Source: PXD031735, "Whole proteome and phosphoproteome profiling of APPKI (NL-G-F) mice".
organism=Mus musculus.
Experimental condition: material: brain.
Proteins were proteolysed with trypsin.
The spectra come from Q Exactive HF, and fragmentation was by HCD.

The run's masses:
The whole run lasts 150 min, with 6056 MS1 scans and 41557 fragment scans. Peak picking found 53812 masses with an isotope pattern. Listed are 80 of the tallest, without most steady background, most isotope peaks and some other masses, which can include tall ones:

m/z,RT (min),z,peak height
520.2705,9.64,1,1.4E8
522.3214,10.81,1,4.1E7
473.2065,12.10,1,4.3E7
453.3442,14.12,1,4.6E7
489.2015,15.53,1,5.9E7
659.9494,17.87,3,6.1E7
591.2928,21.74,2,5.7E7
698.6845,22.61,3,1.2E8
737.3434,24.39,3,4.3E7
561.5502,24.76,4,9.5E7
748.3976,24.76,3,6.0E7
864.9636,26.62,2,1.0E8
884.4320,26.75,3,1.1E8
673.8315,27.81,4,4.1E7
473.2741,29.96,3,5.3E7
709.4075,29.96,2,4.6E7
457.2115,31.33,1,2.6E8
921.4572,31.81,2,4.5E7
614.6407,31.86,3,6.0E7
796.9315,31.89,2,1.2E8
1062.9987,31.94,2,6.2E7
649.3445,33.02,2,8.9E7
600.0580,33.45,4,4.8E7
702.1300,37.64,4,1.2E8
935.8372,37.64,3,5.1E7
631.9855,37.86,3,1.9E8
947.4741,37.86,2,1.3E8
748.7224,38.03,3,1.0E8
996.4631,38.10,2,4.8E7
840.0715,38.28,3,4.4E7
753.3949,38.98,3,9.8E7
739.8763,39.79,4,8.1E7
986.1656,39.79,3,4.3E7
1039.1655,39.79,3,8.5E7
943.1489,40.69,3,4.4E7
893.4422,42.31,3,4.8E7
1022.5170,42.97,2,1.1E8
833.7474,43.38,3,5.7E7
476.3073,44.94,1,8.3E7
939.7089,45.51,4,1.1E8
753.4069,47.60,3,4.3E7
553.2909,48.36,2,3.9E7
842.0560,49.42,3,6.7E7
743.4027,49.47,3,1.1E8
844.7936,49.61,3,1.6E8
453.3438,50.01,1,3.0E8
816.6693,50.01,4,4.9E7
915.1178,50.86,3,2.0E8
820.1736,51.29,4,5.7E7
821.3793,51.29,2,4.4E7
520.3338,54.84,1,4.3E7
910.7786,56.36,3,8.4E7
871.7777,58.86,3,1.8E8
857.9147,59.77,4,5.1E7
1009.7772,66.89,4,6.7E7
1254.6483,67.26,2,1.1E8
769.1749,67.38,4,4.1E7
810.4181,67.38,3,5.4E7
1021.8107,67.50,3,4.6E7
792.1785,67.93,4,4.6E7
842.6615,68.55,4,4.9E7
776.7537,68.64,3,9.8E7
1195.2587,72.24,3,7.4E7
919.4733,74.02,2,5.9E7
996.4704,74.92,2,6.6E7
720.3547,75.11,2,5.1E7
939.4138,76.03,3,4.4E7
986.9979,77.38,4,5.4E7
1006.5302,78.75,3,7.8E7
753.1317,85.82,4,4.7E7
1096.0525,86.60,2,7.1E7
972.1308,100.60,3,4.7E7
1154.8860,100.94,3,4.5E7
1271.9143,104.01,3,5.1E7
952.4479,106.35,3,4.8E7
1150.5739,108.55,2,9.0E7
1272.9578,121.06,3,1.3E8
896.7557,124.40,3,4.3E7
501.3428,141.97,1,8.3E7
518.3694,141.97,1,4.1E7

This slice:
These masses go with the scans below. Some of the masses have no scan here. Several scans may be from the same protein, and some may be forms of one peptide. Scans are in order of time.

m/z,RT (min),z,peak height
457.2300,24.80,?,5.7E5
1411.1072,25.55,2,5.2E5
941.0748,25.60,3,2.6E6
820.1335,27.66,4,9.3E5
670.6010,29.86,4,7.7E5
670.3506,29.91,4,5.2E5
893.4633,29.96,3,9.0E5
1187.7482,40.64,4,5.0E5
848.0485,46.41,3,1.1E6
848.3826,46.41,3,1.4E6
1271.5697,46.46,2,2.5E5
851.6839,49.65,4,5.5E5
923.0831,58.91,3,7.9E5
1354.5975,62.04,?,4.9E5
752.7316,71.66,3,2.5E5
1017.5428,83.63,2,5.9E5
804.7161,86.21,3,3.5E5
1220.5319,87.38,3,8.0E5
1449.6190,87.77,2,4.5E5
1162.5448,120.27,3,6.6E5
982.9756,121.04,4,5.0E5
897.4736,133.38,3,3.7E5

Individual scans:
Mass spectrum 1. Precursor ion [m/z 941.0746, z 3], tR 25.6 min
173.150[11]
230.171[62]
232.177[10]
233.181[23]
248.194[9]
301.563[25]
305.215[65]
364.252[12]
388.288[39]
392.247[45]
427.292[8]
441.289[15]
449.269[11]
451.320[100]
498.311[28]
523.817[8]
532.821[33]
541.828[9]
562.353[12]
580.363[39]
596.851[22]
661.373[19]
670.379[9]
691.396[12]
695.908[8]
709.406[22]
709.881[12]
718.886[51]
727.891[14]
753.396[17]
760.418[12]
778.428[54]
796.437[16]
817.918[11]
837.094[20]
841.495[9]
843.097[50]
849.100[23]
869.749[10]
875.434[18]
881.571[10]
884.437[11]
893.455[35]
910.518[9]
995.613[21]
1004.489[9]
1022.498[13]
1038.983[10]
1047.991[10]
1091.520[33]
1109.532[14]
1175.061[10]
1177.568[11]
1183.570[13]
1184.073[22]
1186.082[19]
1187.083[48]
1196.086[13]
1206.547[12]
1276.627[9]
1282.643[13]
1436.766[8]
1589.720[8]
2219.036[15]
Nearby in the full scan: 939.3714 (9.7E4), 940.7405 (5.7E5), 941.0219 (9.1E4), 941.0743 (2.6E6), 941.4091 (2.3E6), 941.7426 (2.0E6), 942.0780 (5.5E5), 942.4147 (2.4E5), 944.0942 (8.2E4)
Ranked matches:
#1 [TMTpro]-SGK[TMTpro]NS[Phospho]QEDS[Phospho]EDS[Phospho]EEK[TMTpro] - 0.95
Protein: Nuclear ubiquitous casein and cyclin-dependent kinase substrate 1 (Nucks1, Q80XU3)
Fragment matches: 451.32: y1, 580.36: y2, 709.41: y3, 392.25: b1, 449.27: b2, 881.57: b3, 441.29: b3^2, 995.61: b4, 498.31: b4^2, 562.35: y2-H2O, 691.40: y3-H2O, 778.43: y4-H3PO4, 893.46: y5-H3PO4, 1022.50: y6-H3PO4, 532.82: b5-H3PO4^2, 596.85: b6-H3PO4^2, 661.37: b7-H3PO4^2, 1436.77: b8-H3PO4, 718.89: b8-H3PO4^2, 364.25: a1, 305.22: whole tag

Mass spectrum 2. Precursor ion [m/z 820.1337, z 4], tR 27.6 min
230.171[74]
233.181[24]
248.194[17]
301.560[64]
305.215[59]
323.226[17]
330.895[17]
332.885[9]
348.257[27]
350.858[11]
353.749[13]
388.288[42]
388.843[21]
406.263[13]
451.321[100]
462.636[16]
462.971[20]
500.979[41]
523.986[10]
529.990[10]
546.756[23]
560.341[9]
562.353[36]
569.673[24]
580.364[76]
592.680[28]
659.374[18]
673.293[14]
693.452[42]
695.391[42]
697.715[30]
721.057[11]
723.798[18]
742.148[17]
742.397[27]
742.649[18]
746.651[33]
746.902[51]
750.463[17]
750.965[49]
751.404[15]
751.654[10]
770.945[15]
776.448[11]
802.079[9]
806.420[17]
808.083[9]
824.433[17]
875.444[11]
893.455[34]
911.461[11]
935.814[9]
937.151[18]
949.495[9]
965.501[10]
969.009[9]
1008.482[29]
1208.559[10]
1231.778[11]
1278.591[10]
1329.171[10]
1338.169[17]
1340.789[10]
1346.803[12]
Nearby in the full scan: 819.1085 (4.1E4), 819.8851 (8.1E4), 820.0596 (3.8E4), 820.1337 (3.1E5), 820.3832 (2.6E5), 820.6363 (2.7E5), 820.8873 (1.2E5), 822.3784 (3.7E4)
Ranked matches:
#1 [TMTpro]-TK[TMTpro]K[TMTpro]DDS[Phospho]HS[Phospho]AEDS[Phospho]EDEK[TMTpro] - 0.95
Protein: Nuclear ubiquitous casein and cyclin-dependent kinase substrate 1 (Nucks1, Q80XU3)
Fragment matches: 451.32: y1, 580.36: y2, 695.39: y3, 824.43: y4, 406.26: b1, 693.45: b4^2, 462.64: b4^3, 750.97: b5^2, 500.98: b5^3, 562.35: y2-H2O, 806.42: y4-H2O, 893.46: y5-H3PO4, 1008.48: y6-H3PO4, 1208.56: y8-H3PO4, 305.22: whole tag, 462.97: b4^3+i

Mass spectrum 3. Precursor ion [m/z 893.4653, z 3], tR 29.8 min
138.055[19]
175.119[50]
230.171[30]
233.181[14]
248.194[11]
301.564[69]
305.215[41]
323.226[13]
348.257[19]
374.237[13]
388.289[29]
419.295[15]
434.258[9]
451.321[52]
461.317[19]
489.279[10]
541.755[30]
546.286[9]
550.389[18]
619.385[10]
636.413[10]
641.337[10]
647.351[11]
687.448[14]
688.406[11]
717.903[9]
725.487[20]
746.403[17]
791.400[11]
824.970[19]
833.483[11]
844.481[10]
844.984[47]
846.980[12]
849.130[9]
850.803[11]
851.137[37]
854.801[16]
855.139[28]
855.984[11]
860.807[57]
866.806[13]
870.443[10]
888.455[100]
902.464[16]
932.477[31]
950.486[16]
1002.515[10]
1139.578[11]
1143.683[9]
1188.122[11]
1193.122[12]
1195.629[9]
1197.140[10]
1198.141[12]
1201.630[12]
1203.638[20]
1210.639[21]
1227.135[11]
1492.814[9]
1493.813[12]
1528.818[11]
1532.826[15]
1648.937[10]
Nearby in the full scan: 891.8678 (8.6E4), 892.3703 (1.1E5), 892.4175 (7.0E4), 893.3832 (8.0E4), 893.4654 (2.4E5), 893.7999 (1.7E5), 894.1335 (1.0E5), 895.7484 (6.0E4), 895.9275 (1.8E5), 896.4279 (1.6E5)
Ranked matches:
#1 [TMTpro]-RASS[Phospho]EDTLNK[TMTpro]PGSASSGVAR - 0.90
Protein: Cytospin-B (Specc1, Q5SXY1)
Fragment matches: 175.12: y1, 489.28: y5, 647.35: y7, 791.40: y9, 888.46: y10, 717.90: y12^2, 1648.94: y14, 824.97: y14^2, 461.32: b1, 619.39: b3, 870.44: y10-H2O, 688.41: b4-H3PO4, 932.48: b6-H3PO4, 846.98: b10-H3PO4^2, 860.81: precursor-H3PO4^3, 305.22: whole tag

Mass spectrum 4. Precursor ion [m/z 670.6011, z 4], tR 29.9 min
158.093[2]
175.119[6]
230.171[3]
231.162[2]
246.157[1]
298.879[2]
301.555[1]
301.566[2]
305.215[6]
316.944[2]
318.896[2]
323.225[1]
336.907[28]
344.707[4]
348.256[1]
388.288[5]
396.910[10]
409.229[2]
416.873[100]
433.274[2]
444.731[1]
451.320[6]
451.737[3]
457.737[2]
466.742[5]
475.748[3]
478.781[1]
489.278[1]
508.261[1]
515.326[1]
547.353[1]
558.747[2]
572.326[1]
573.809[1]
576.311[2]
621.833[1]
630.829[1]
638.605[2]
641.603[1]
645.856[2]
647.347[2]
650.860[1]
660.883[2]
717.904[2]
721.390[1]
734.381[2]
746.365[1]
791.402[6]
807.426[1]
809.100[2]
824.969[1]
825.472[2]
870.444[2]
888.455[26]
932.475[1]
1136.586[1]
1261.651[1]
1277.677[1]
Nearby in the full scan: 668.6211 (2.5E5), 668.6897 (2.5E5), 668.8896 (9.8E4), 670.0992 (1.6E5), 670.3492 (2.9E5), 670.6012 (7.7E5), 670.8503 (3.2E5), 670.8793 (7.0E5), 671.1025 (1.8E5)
Ranked matches:
#1 [TMTpro]-RASS[Phospho]EDTLNK[TMTpro]PGSASSGVAR picked at isotope +1 - 0.60
#2 [TMTpro]-RAS[Phospho]SEDTLNK[TMTpro]PGSASSGVAR picked at isotope +1 - 0.40
Protein: Cytospin-B (Specc1, Q5SXY1)
Fragment matches, assuming the first: 175.12: y1, 246.16: y2, 489.28: y5, 576.31: y6, 647.35: y7, 734.38: y8, 791.40: y9, 888.46: y10, 444.73: y10^2, 660.88: y11^2, 717.90: y12^2, 824.97: y14^2, 231.16: b1^2, 158.09: y1-NH3, 870.44: y10-H2O, 515.33: b2-NH3, 344.71: b4-H3PO4^2, 409.23: b5-H3PO4^2, 932.48: b6-H3PO4, 466.74: b6-H3PO4^2, 573.81: b8-H3PO4^2, 630.83: b9-H3PO4^2, 645.86: precursor-H3PO4^4, 305.22: whole tag, 825.47: y14^2+i

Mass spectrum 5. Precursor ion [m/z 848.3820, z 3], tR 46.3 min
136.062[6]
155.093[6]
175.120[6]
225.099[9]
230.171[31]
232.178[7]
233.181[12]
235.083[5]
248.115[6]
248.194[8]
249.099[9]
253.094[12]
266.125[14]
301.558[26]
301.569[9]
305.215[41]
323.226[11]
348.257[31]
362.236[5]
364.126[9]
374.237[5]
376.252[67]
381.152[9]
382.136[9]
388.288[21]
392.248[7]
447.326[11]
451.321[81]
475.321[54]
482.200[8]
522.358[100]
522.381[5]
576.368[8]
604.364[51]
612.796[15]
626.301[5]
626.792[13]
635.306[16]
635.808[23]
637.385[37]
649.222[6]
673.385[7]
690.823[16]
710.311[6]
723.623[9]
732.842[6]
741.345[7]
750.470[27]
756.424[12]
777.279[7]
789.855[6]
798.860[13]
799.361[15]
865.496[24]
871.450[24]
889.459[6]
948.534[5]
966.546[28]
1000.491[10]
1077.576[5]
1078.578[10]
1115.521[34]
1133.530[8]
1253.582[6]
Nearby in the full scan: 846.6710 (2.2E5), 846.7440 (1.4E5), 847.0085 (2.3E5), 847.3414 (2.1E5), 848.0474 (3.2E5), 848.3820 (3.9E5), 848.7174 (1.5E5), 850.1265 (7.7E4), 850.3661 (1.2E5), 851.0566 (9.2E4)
Ranked matches:
#1 [TMTpro]-AVES[Phospho]TDEDHQT[Phospho]DLDAK[TMTpro] picked at isotope +1 - 0.40
#2 [TMTpro]-AVEST[Phospho]DEDHQT[Phospho]DLDAK[TMTpro] picked at isotope +1 - 0.30
#3 [TMTpro]-AVES[Phospho]T[Phospho]DEDHQTDLDAK[TMTpro] picked at isotope +1 - 0.25
Protein: HIRA-interacting protein 3 (Hirip3, Q8BLH7)
Fragment matches, assuming the first: 451.32: y1, 522.36: y2, 637.39: y3, 750.47: y4, 865.50: y5, 376.25: b1, 475.32: b2, 604.36: b3, 948.53: y6-H3PO4, 673.39: b4-H3PO4, 889.46: b6-H3PO4, 1133.53: b8-H3PO4, 348.26: a1, 447.33: a2, 576.37: a3, 225.10: int(DH-CO), 253.09: int(DH), 266.13: int(HQ), 364.13: int(EDH-H2O), 381.15: int(DHQ), 382.14: int(EDH), 305.22: whole tag

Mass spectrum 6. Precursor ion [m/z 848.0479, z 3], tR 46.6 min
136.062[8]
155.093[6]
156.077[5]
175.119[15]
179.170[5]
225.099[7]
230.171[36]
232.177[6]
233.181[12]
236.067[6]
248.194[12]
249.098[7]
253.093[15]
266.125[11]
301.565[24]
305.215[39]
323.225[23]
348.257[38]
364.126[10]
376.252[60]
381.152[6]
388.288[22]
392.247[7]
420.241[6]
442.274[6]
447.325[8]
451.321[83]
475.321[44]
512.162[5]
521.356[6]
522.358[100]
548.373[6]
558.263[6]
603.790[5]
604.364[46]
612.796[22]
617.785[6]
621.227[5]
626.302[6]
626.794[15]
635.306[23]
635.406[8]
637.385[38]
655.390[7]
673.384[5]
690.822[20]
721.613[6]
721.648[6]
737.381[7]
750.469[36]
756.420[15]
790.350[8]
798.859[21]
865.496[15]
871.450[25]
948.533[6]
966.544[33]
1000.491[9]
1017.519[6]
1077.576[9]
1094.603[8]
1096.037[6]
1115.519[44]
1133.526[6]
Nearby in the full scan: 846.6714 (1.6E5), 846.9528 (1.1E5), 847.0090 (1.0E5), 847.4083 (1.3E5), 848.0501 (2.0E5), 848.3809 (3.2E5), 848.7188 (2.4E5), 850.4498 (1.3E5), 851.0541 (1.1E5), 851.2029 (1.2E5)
Ranked matches:
#1 [TMTpro]-AVES[Phospho]T[Phospho]DEDHQTDLDAK[TMTpro] - 0.99
Protein: HIRA-interacting protein 3 (Hirip3, Q8BLH7)
Fragment matches: 451.32: y1, 522.36: y2, 637.39: y3, 750.47: y4, 865.50: y5, 966.54: y6, 1094.60: y7, 376.25: b1, 475.32: b2, 604.36: b3, 948.53: y6-H2O, 1077.58: y7-NH3, 673.38: b4-H3PO4, 348.26: a1, 447.33: a2, 225.10: int(DH-CO), 253.09: int(DH), 266.13: int(HQ), 381.15: int(DHQ), 305.22: whole tag

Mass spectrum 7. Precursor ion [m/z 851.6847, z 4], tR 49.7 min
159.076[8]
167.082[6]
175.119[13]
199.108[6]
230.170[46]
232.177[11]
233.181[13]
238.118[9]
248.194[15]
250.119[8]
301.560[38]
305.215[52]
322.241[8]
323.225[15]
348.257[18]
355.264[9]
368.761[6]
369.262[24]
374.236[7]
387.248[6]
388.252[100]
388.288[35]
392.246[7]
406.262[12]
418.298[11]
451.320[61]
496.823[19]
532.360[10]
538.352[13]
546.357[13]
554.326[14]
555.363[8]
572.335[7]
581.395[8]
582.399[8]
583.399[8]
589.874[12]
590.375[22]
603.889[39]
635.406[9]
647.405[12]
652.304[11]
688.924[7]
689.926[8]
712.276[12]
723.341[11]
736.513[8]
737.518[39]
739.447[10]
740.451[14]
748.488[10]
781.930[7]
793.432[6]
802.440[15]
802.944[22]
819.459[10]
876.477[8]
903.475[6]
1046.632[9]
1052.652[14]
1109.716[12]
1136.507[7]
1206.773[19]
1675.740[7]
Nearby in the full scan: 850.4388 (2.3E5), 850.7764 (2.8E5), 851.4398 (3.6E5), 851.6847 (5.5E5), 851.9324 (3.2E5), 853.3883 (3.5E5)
Ranked matches:
#1 [TMTpro]-T[Phospho]PS[Phospho]PK[TMTpro]EEDEEAESPPEK[TMTpro]K[TMTpro] - 0.45
#2 [TMTpro]-TPS[Phospho]PK[TMTpro]EEDEEAES[Phospho]PPEK[TMTpro]K[TMTpro] - 0.30
#3 [TMTpro]-T[Phospho]PSPK[TMTpro]EEDEEAES[Phospho]PPEK[TMTpro]K[TMTpro] - 0.15
Protein: Nuclear ubiquitous casein and cyclin-dependent kinase substrate 1 (Nucks1, Q80XU3)
Fragment matches, assuming the first: 451.32: y1, 1109.72: y4, 555.36: y4^2, 1206.77: y5, 603.89: y5^2, 647.41: y6^2, 546.36: y4-H2O^2, 652.30: b3-H3PO4, 305.22: whole tag

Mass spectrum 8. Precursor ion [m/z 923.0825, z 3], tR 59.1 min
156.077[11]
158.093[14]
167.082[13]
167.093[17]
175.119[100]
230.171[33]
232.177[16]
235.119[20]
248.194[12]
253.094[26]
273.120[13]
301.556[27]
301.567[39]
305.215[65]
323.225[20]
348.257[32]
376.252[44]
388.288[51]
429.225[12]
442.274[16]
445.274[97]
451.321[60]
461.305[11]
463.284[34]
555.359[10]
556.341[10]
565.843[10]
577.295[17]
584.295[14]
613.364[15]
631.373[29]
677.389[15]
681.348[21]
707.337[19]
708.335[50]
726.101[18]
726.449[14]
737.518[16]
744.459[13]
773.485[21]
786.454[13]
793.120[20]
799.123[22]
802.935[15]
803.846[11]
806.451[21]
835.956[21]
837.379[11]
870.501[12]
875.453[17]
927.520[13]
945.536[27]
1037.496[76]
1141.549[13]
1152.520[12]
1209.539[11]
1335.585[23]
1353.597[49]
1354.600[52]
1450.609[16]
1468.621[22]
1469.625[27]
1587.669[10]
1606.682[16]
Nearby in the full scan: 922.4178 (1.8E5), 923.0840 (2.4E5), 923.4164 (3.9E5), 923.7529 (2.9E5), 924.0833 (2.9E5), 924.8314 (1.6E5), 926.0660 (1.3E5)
Ranked matches:
#1 [TMTpro]-ASPALGS[Phospho]GHHDGSGDSLEMSSLDR - 0.75
#2 [TMTpro]-ASPALGSGHHDGS[Phospho]GDSLEMSSLDR - 0.20
#3 [TMTpro]-AS[Phospho]PALGSGHHDGSGDSLEMSSLDR - 0.05
Protein: Mitochondrial import receptor subunit TOM70 (Tomm70, Q9CZW5)
Fragment matches, assuming the first: 175.12: y1, 577.30: y5, 708.34: y6, 837.38: y7, 1037.50: y9, 1152.52: y10, 1209.54: y11, 1353.60: y13, 1468.62: y14, 376.25: b1, 463.28: b2, 631.37: b4, 744.46: b5, 158.09: y1-NH3, 273.12: y2-NH3, 1335.59: y13-H2O, 1450.61: y14-H2O, 1587.67: y15-H2O, 445.27: b2-H2O, 613.36: b4-H2O, 726.45: b5-H2O, 870.50: b7-H3PO4, 927.52: b8-H3PO4, 348.26: a1, 253.09: int(HD), 305.22: whole tag, 1354.60: y13+i, 1469.63: y14+i

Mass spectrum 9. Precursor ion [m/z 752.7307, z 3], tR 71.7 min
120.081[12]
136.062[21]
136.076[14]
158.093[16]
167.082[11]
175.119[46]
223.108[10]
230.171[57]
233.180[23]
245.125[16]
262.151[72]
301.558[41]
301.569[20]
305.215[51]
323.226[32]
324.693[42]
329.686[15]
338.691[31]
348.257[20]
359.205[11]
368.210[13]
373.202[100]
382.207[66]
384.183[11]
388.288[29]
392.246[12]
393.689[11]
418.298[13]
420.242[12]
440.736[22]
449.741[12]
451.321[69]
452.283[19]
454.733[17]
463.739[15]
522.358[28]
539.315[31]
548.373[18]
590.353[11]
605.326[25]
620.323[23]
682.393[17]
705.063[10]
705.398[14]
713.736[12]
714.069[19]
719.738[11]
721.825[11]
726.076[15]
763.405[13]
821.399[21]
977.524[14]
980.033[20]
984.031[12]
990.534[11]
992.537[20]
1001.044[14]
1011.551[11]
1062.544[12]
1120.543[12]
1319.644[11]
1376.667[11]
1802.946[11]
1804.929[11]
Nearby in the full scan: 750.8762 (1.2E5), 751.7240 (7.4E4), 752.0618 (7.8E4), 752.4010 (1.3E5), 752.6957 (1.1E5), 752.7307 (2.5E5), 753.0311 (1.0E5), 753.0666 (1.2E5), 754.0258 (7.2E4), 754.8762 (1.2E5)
Ranked matches:
#1 [TMTpro]-K[TMTpro]TSTS[Phospho]GAISELTESR picked at isotope +1 - 0.40
#2 [TMTpro]-K[TMTpro]TS[Phospho]TSGAISELTESR picked at isotope +1 - 0.20
#3 [TMTpro]-K[TMTpro]TST[Phospho]SGAISELTESR picked at isotope +1 - 0.15
#4 something else - 0.25
Protein: Cytospin-B (Specc1, Q5SXY1), if the peptide is right
Fragment matches, assuming the first: 175.12: y1, 262.15: y2, 605.33: y5, 821.40: y7, 1062.54: y10, 158.09: y1-NH3, 245.13: y2-NH3, 1319.64: y13-H3PO4, 719.74: precursor-H3PO4^3, 305.22: whole tag

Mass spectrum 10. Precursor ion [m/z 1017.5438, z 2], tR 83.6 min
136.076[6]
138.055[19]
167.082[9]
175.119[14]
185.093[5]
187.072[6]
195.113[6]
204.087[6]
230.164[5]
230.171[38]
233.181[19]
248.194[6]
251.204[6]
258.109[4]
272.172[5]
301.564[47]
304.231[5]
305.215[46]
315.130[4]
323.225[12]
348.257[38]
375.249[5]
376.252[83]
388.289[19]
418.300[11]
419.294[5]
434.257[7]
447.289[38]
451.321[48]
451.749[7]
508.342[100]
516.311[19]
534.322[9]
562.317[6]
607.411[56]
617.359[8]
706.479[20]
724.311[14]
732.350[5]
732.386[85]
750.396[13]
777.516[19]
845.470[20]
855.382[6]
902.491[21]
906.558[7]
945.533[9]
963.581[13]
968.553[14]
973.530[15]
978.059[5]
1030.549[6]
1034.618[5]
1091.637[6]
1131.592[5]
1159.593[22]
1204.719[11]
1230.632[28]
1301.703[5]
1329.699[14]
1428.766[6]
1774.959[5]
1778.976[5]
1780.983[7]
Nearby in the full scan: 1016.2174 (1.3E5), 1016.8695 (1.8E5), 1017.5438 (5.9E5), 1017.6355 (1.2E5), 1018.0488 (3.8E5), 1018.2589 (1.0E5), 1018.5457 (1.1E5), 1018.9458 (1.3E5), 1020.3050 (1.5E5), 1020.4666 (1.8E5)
Ranked matches:
#1 [TMTpro]-AAST[Phospho]DLGAGEAVVGK[TMTpro] - 0.90
#2 [TMTpro]-AAS[Phospho]TDLGAGEAVVGK[TMTpro] - 0.05
Protein: R3H domain containing 1 (R3hdm1, E9Q9Q2)
Fragment matches, assuming the first: 451.32: y1, 508.34: y2, 607.41: y3, 706.48: y4, 777.52: y5, 906.56: y6, 963.58: y7, 1034.62: y8, 1091.64: y9, 1204.72: y10, 376.25: b1, 447.29: b2, 534.32: b3, 516.31: b3-H2O, 617.36: b4-H3PO4, 732.39: b5-H3PO4, 845.47: b6-H3PO4, 902.49: b7-H3PO4, 973.53: b8-H3PO4, 1030.55: b9-H3PO4, 1159.59: b10-H3PO4, 1230.63: b11-H3PO4, 1329.70: b12-H3PO4, 1428.77: b13-H3PO4, 348.26: a1, 419.29: a2, 968.55: precursor-H3PO4^2, 187.07: int(GE), 258.11: int(AGE), 315.13: int(GAGE), 305.22: whole tag

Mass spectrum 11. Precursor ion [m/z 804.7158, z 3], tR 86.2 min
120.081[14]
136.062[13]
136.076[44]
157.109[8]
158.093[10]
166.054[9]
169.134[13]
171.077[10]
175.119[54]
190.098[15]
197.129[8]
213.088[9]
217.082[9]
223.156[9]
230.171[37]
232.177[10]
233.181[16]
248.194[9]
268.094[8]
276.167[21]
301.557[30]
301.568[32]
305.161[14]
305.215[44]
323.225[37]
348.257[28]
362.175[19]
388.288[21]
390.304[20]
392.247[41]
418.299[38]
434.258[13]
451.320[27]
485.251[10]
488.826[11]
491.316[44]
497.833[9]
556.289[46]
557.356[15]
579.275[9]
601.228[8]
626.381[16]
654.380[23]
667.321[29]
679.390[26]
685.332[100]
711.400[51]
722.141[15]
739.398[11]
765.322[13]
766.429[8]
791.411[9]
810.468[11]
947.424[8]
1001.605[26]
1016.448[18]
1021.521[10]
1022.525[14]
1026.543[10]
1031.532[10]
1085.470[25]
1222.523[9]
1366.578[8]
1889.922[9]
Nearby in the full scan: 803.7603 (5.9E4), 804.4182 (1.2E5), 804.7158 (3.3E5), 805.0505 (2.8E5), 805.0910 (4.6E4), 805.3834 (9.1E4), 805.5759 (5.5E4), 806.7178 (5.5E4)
Ranked matches:
#1 [TMTpro]-LK[TMTpro]GS[Phospho]HSS[Phospho]FDEAYFR - 0.85
#2 [TMTpro]-LK[TMTpro]GSHS[Phospho]S[Phospho]FDEAYFR - 0.05
Protein: Ankyrin-repeat and fibronectin type III domain-containing 1 (Ankfn1, A0A571BF63)
Fragment matches, assuming the first: 175.12: y1, 485.25: y3, 556.29: y4, 685.33: y5, 947.42: y7, 601.23: y9^2, 418.30: b1, 157.11: y1-H2O, 158.09: y1-NH3, 305.16: y2-NH3, 667.32: y5-H2O, 1016.45: y8-H3PO4, 488.83: b4-H3PO4^2, 557.36: b5-H3PO4^2, 390.30: a1, 120.08: immonium F, 136.08: immonium Y, 305.22: whole tag

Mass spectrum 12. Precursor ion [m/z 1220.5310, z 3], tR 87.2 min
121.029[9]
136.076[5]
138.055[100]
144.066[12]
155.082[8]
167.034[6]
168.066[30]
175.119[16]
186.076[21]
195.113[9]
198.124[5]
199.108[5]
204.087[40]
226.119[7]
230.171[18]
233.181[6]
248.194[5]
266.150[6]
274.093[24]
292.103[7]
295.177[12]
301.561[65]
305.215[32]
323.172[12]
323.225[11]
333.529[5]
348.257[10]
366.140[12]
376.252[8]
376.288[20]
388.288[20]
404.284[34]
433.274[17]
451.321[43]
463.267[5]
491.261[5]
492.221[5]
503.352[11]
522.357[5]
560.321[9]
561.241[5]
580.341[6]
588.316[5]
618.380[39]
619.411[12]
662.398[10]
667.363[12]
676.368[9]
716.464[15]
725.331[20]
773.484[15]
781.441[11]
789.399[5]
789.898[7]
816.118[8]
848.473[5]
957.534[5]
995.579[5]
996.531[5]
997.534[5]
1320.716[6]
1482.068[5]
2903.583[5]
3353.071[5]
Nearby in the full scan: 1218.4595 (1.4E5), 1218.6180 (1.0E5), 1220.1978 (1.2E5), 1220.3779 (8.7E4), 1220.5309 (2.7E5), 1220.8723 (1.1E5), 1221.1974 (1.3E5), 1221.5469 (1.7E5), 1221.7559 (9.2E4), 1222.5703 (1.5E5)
Ranked matches:
#1 [TMTpro]-VVDYSQFQES[Phospho]DDADEDYGRDS[Phospho]GPPAK[TMTpro] picked at isotope +1 - 0.75
#2 [TMTpro]-VVDYS[Phospho]QFQESDDADEDYGRDS[Phospho]GPPAK[TMTpro] picked at isotope +1 - 0.20
Protein: Nuclear ubiquitous casein and cyclin-dependent kinase substrate 1 (Nucks1, Q80XU3)
Fragment matches, assuming the first: 451.32: y1, 522.36: y2, 619.41: y3, 716.46: y4, 773.48: y5, 404.28: b1, 503.35: b2, 618.38: b3, 781.44: b4, 996.53: b6, 957.53: y7-H3PO4, 667.36: y10-H3PO4^2, 789.40: y12-H3PO4^2, 376.29: a1, 266.15: int(PPA), 323.17: int(GPPA), 492.22: int(DYGR), 136.08: immonium Y, 305.22: whole tag, 789.90: y12-H3PO4^2+i, 997.53: b6+i

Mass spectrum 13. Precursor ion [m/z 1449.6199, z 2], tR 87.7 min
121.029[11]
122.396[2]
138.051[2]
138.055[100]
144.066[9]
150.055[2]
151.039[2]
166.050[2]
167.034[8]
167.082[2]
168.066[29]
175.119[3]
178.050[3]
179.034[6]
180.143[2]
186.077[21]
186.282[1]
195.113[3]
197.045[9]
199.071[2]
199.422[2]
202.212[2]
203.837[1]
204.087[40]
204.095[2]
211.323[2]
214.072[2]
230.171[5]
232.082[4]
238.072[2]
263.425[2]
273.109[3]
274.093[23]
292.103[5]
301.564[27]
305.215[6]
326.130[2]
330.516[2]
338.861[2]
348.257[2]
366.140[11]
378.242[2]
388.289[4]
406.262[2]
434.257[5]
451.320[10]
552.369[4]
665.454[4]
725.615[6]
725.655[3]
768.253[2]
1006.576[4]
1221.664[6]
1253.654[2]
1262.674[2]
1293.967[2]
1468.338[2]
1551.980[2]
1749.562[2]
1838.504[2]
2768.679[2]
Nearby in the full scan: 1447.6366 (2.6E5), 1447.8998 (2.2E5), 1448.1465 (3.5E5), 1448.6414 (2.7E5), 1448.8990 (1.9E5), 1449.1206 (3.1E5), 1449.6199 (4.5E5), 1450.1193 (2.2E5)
Ranked matches: none found

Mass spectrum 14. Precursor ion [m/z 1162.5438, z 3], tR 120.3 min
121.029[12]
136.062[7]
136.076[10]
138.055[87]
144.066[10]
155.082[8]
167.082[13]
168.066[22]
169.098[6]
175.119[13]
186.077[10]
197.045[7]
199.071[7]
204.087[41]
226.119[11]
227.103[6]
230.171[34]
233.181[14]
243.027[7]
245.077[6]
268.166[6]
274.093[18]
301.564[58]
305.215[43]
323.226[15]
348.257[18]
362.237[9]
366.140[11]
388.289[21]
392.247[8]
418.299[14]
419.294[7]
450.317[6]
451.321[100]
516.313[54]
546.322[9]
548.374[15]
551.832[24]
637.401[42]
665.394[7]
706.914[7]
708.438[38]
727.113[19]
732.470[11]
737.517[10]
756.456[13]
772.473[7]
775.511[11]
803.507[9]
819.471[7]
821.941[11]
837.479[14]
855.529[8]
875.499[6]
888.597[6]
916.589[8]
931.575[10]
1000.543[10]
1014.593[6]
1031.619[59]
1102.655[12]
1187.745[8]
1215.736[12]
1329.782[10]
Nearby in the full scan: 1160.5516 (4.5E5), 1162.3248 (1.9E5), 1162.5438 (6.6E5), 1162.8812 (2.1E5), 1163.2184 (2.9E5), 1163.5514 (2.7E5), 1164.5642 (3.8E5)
Ranked matches:
#1 [TMTpro]-RSLAALDALNT[Phospho]DDENDEEEYEAWK[TMTpro] - 0.99
Protein: Microfibrillar-associated protein 1A (Mfap1a, C0HKD8)
Fragment matches: 451.32: y1, 637.40: y2, 708.44: y3, 837.48: y4, 1000.54: y5, 732.47: b4, 803.51: b5, 916.59: b6, 1031.62: b7, 516.31: b7^2, 1102.66: b8, 551.83: b8^2, 1215.74: b9, 1329.78: b10, 665.39: b10^2, 819.47: y4-H2O, 1014.59: b7-NH3, 706.91: b11-H3PO4^2, 821.94: b13-H3PO4^2, 775.51: a5, 888.60: a6, 1187.75: a9, 136.08: immonium Y, 305.22: whole tag

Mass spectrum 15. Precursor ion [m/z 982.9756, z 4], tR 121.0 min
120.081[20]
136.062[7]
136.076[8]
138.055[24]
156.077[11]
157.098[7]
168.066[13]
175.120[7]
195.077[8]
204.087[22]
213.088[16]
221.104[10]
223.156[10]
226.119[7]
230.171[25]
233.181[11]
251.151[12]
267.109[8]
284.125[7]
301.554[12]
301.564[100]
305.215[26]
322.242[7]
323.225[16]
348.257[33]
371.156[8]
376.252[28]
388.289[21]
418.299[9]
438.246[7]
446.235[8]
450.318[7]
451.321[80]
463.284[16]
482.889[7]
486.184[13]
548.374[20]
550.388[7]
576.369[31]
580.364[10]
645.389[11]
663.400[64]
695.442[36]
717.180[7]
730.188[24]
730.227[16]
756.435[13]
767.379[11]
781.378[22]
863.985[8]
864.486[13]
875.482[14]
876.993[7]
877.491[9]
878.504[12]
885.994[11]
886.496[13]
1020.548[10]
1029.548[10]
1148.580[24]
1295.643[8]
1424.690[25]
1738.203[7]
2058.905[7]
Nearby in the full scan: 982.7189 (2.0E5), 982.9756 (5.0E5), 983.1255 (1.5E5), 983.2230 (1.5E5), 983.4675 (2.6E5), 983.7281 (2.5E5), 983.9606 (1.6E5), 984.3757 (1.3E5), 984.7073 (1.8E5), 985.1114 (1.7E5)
Ranked matches:
#1 [TMTpro]-ASLSPDASDFEHITADTPSRPLSAT[Phospho]S[Phospho]NPFK[TMTpro] picked at isotope +1 - 0.35
#2 [TMTpro]-ASLSPDASDFEHITADT[Phospho]PS[Phospho]RPLSATSNPFK[TMTpro] picked at isotope +1 - 0.15
#3 [TMTpro]-ASLSPDASDFEHITADT[Phospho]PSRPLS[Phospho]ATSNPFK[TMTpro] picked at isotope +1 - 0.10
#4 [TMTpro]-ASLSPDASDFEHIT[Phospho]ADT[Phospho]PSRPLSATSNPFK[TMTpro] picked at isotope +1 - 0.05
#5 something else - 0.35
Protein: Cytospin-B (Specc1, Q5SXY1), if the peptide is right
Fragment matches, assuming the first: 451.32: y1, 695.44: y3, 376.25: b1, 463.28: b2, 576.37: b3, 663.40: b4, 875.48: b6, 1148.58: b9, 1295.64: b10, 1424.69: b11, 781.38: b12^2, 878.50: y5-H3PO4, 645.39: b4-H2O, 348.26: a1, 548.37: a3, 213.09: int(PD), 223.16: int(HI-CO), 251.15: int(HI), 267.11: int(EH), 284.13: int(PDA), 371.16: int(SPDA), 438.25: int(PSRP), 486.18: int(PDASD), 120.08: immonium F, 305.22: whole tag

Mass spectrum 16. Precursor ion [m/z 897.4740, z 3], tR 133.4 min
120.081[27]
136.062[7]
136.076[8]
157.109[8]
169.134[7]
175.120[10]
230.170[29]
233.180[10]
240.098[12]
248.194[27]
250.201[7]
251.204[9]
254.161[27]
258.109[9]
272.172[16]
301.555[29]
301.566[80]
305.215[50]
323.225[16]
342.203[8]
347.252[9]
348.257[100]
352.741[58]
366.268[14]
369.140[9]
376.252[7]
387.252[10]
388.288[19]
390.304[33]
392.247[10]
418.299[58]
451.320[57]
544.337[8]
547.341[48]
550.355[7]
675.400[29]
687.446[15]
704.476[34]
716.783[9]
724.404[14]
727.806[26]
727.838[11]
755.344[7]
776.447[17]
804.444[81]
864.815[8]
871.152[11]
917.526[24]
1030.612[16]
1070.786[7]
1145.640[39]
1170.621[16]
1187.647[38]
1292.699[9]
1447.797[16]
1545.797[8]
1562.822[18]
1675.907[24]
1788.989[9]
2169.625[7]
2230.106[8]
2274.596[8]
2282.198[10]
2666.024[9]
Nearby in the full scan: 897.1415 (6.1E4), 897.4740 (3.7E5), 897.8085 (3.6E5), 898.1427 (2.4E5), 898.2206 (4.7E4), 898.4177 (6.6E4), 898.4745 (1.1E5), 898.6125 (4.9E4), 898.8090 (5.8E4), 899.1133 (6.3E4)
Ranked matches:
#1 [TMTpro]-LEQEILDFIGNNES[Phospho]PRK[TMTpro] - 0.99
Protein: R3H domain containing 1 (R3hdm1, E9Q9Q2)
Fragment matches: 451.32: y1, 704.48: y3, 352.74: y3^2, 418.30: b1, 547.34: b2, 675.40: b3, 804.44: b4, 917.53: b5, 1030.61: b6, 1145.64: b7, 1292.70: b8, 687.45: y3-NH3, 387.25: y4-H3PO4^2, 1187.65: y8-H3PO4, 1447.80: y10-H3PO4, 724.40: y10-H3PO4^2, 1562.82: y11-H3PO4, 1675.91: y12-H3PO4, 1788.99: y13-H3PO4, 390.30: a1, 776.45: a4, 864.82: precursor-H3PO4^3, 240.10: int(EQ-H2O), 254.16: int(PR), 258.11: int(EQ), 342.20: int(ILD), 120.08: immonium F, 305.22: whole tag

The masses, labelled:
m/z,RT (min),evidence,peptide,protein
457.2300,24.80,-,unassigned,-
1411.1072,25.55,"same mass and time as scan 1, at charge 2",[TMTpro]-SGK[TMTpro]NS[Phospho]QEDS[Phospho]EDS[Phospho]EEK[TMTpro],Nucks1
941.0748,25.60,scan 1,[TMTpro]-SGK[TMTpro]NS[Phospho]QEDS[Phospho]EDS[Phospho]EEK[TMTpro],Nucks1
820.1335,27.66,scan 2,[TMTpro]-TK[TMTpro]K[TMTpro]DDS[Phospho]HS[Phospho]AEDS[Phospho]EDEK[TMTpro],Nucks1
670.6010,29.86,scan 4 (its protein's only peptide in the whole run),[TMTpro]-RASS[Phospho]EDTLNK[TMTpro]PGSASSGVAR picked at isotope +1 (site uncertain),Specc1 (rests on one peptide)
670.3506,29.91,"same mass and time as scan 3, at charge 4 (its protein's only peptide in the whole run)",[TMTpro]-RASS[Phospho]EDTLNK[TMTpro]PGSASSGVAR,Specc1 (rests on one peptide)
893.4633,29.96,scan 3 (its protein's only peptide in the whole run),[TMTpro]-RASS[Phospho]EDTLNK[TMTpro]PGSASSGVAR,Specc1 (rests on one peptide)
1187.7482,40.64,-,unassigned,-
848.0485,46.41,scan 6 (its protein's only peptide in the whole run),[TMTpro]-AVES[Phospho]T[Phospho]DEDHQTDLDAK[TMTpro],Hirip3 (rests on one peptide)
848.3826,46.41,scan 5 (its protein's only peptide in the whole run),[TMTpro]-AVES[Phospho]TDEDHQT[Phospho]DLDAK[TMTpro] picked at isotope +1 (site uncertain),Hirip3 (rests on one peptide)
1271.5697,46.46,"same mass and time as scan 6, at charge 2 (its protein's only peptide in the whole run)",[TMTpro]-AVES[Phospho]T[Phospho]DEDHQTDLDAK[TMTpro],Hirip3 (rests on one peptide)
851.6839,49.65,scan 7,[TMTpro]-T[Phospho]PS[Phospho]PK[TMTpro]EEDEEAESPPEK[TMTpro]K[TMTpro] (site uncertain),Nucks1
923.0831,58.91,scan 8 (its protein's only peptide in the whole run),[TMTpro]-ASPALGS[Phospho]GHHDGSGDSLEMSSLDR (site uncertain),Tomm70 (rests on one peptide)
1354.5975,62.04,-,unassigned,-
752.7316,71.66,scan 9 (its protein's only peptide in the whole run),[TMTpro]-K[TMTpro]TSTS[Phospho]GAISELTESR picked at isotope +1 (only a guess),"Specc1, if the peptide is right (rests on one peptide)"
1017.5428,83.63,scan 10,[TMTpro]-AAST[Phospho]DLGAGEAVVGK[TMTpro] (site uncertain),R3hdm1
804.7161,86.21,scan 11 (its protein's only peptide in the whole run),[TMTpro]-LK[TMTpro]GS[Phospho]HSS[Phospho]FDEAYFR (site uncertain),Ankfn1 (rests on one peptide)
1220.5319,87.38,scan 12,[TMTpro]-VVDYSQFQES[Phospho]DDADEDYGRDS[Phospho]GPPAK[TMTpro] picked at isotope +1 (site uncertain),Nucks1
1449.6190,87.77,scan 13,unassigned,-
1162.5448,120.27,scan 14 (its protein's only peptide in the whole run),[TMTpro]-RSLAALDALNT[Phospho]DDENDEEEYEAWK[TMTpro],Mfap1a (rests on one peptide)
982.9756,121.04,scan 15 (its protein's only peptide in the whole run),[TMTpro]-ASLSPDASDFEHITADTPSRPLSAT[Phospho]S[Phospho]NPFK[TMTpro] picked at isotope +1 (only a guess),"Specc1, if the peptide is right (rests on one peptide)"
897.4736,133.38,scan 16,[TMTpro]-LEQEILDFIGNNES[Phospho]PRK[TMTpro],R3hdm1

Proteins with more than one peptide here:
- Scans 1, 2, 7 and 12: 4 peptides of Nuclear ubiquitous casein and cyclin-dependent kinase substrate 1 (Nucks1, Q80XU3). These scans cover residues 10-35, 50-64, 68-83 and 202-219 of its 234 residues.
- Scans 10 and 16: 2 peptides of R3H domain containing 1 (R3hdm1, E9Q9Q2). These scans cover residues 174-190 and 1005-1019 of its 1135 residues.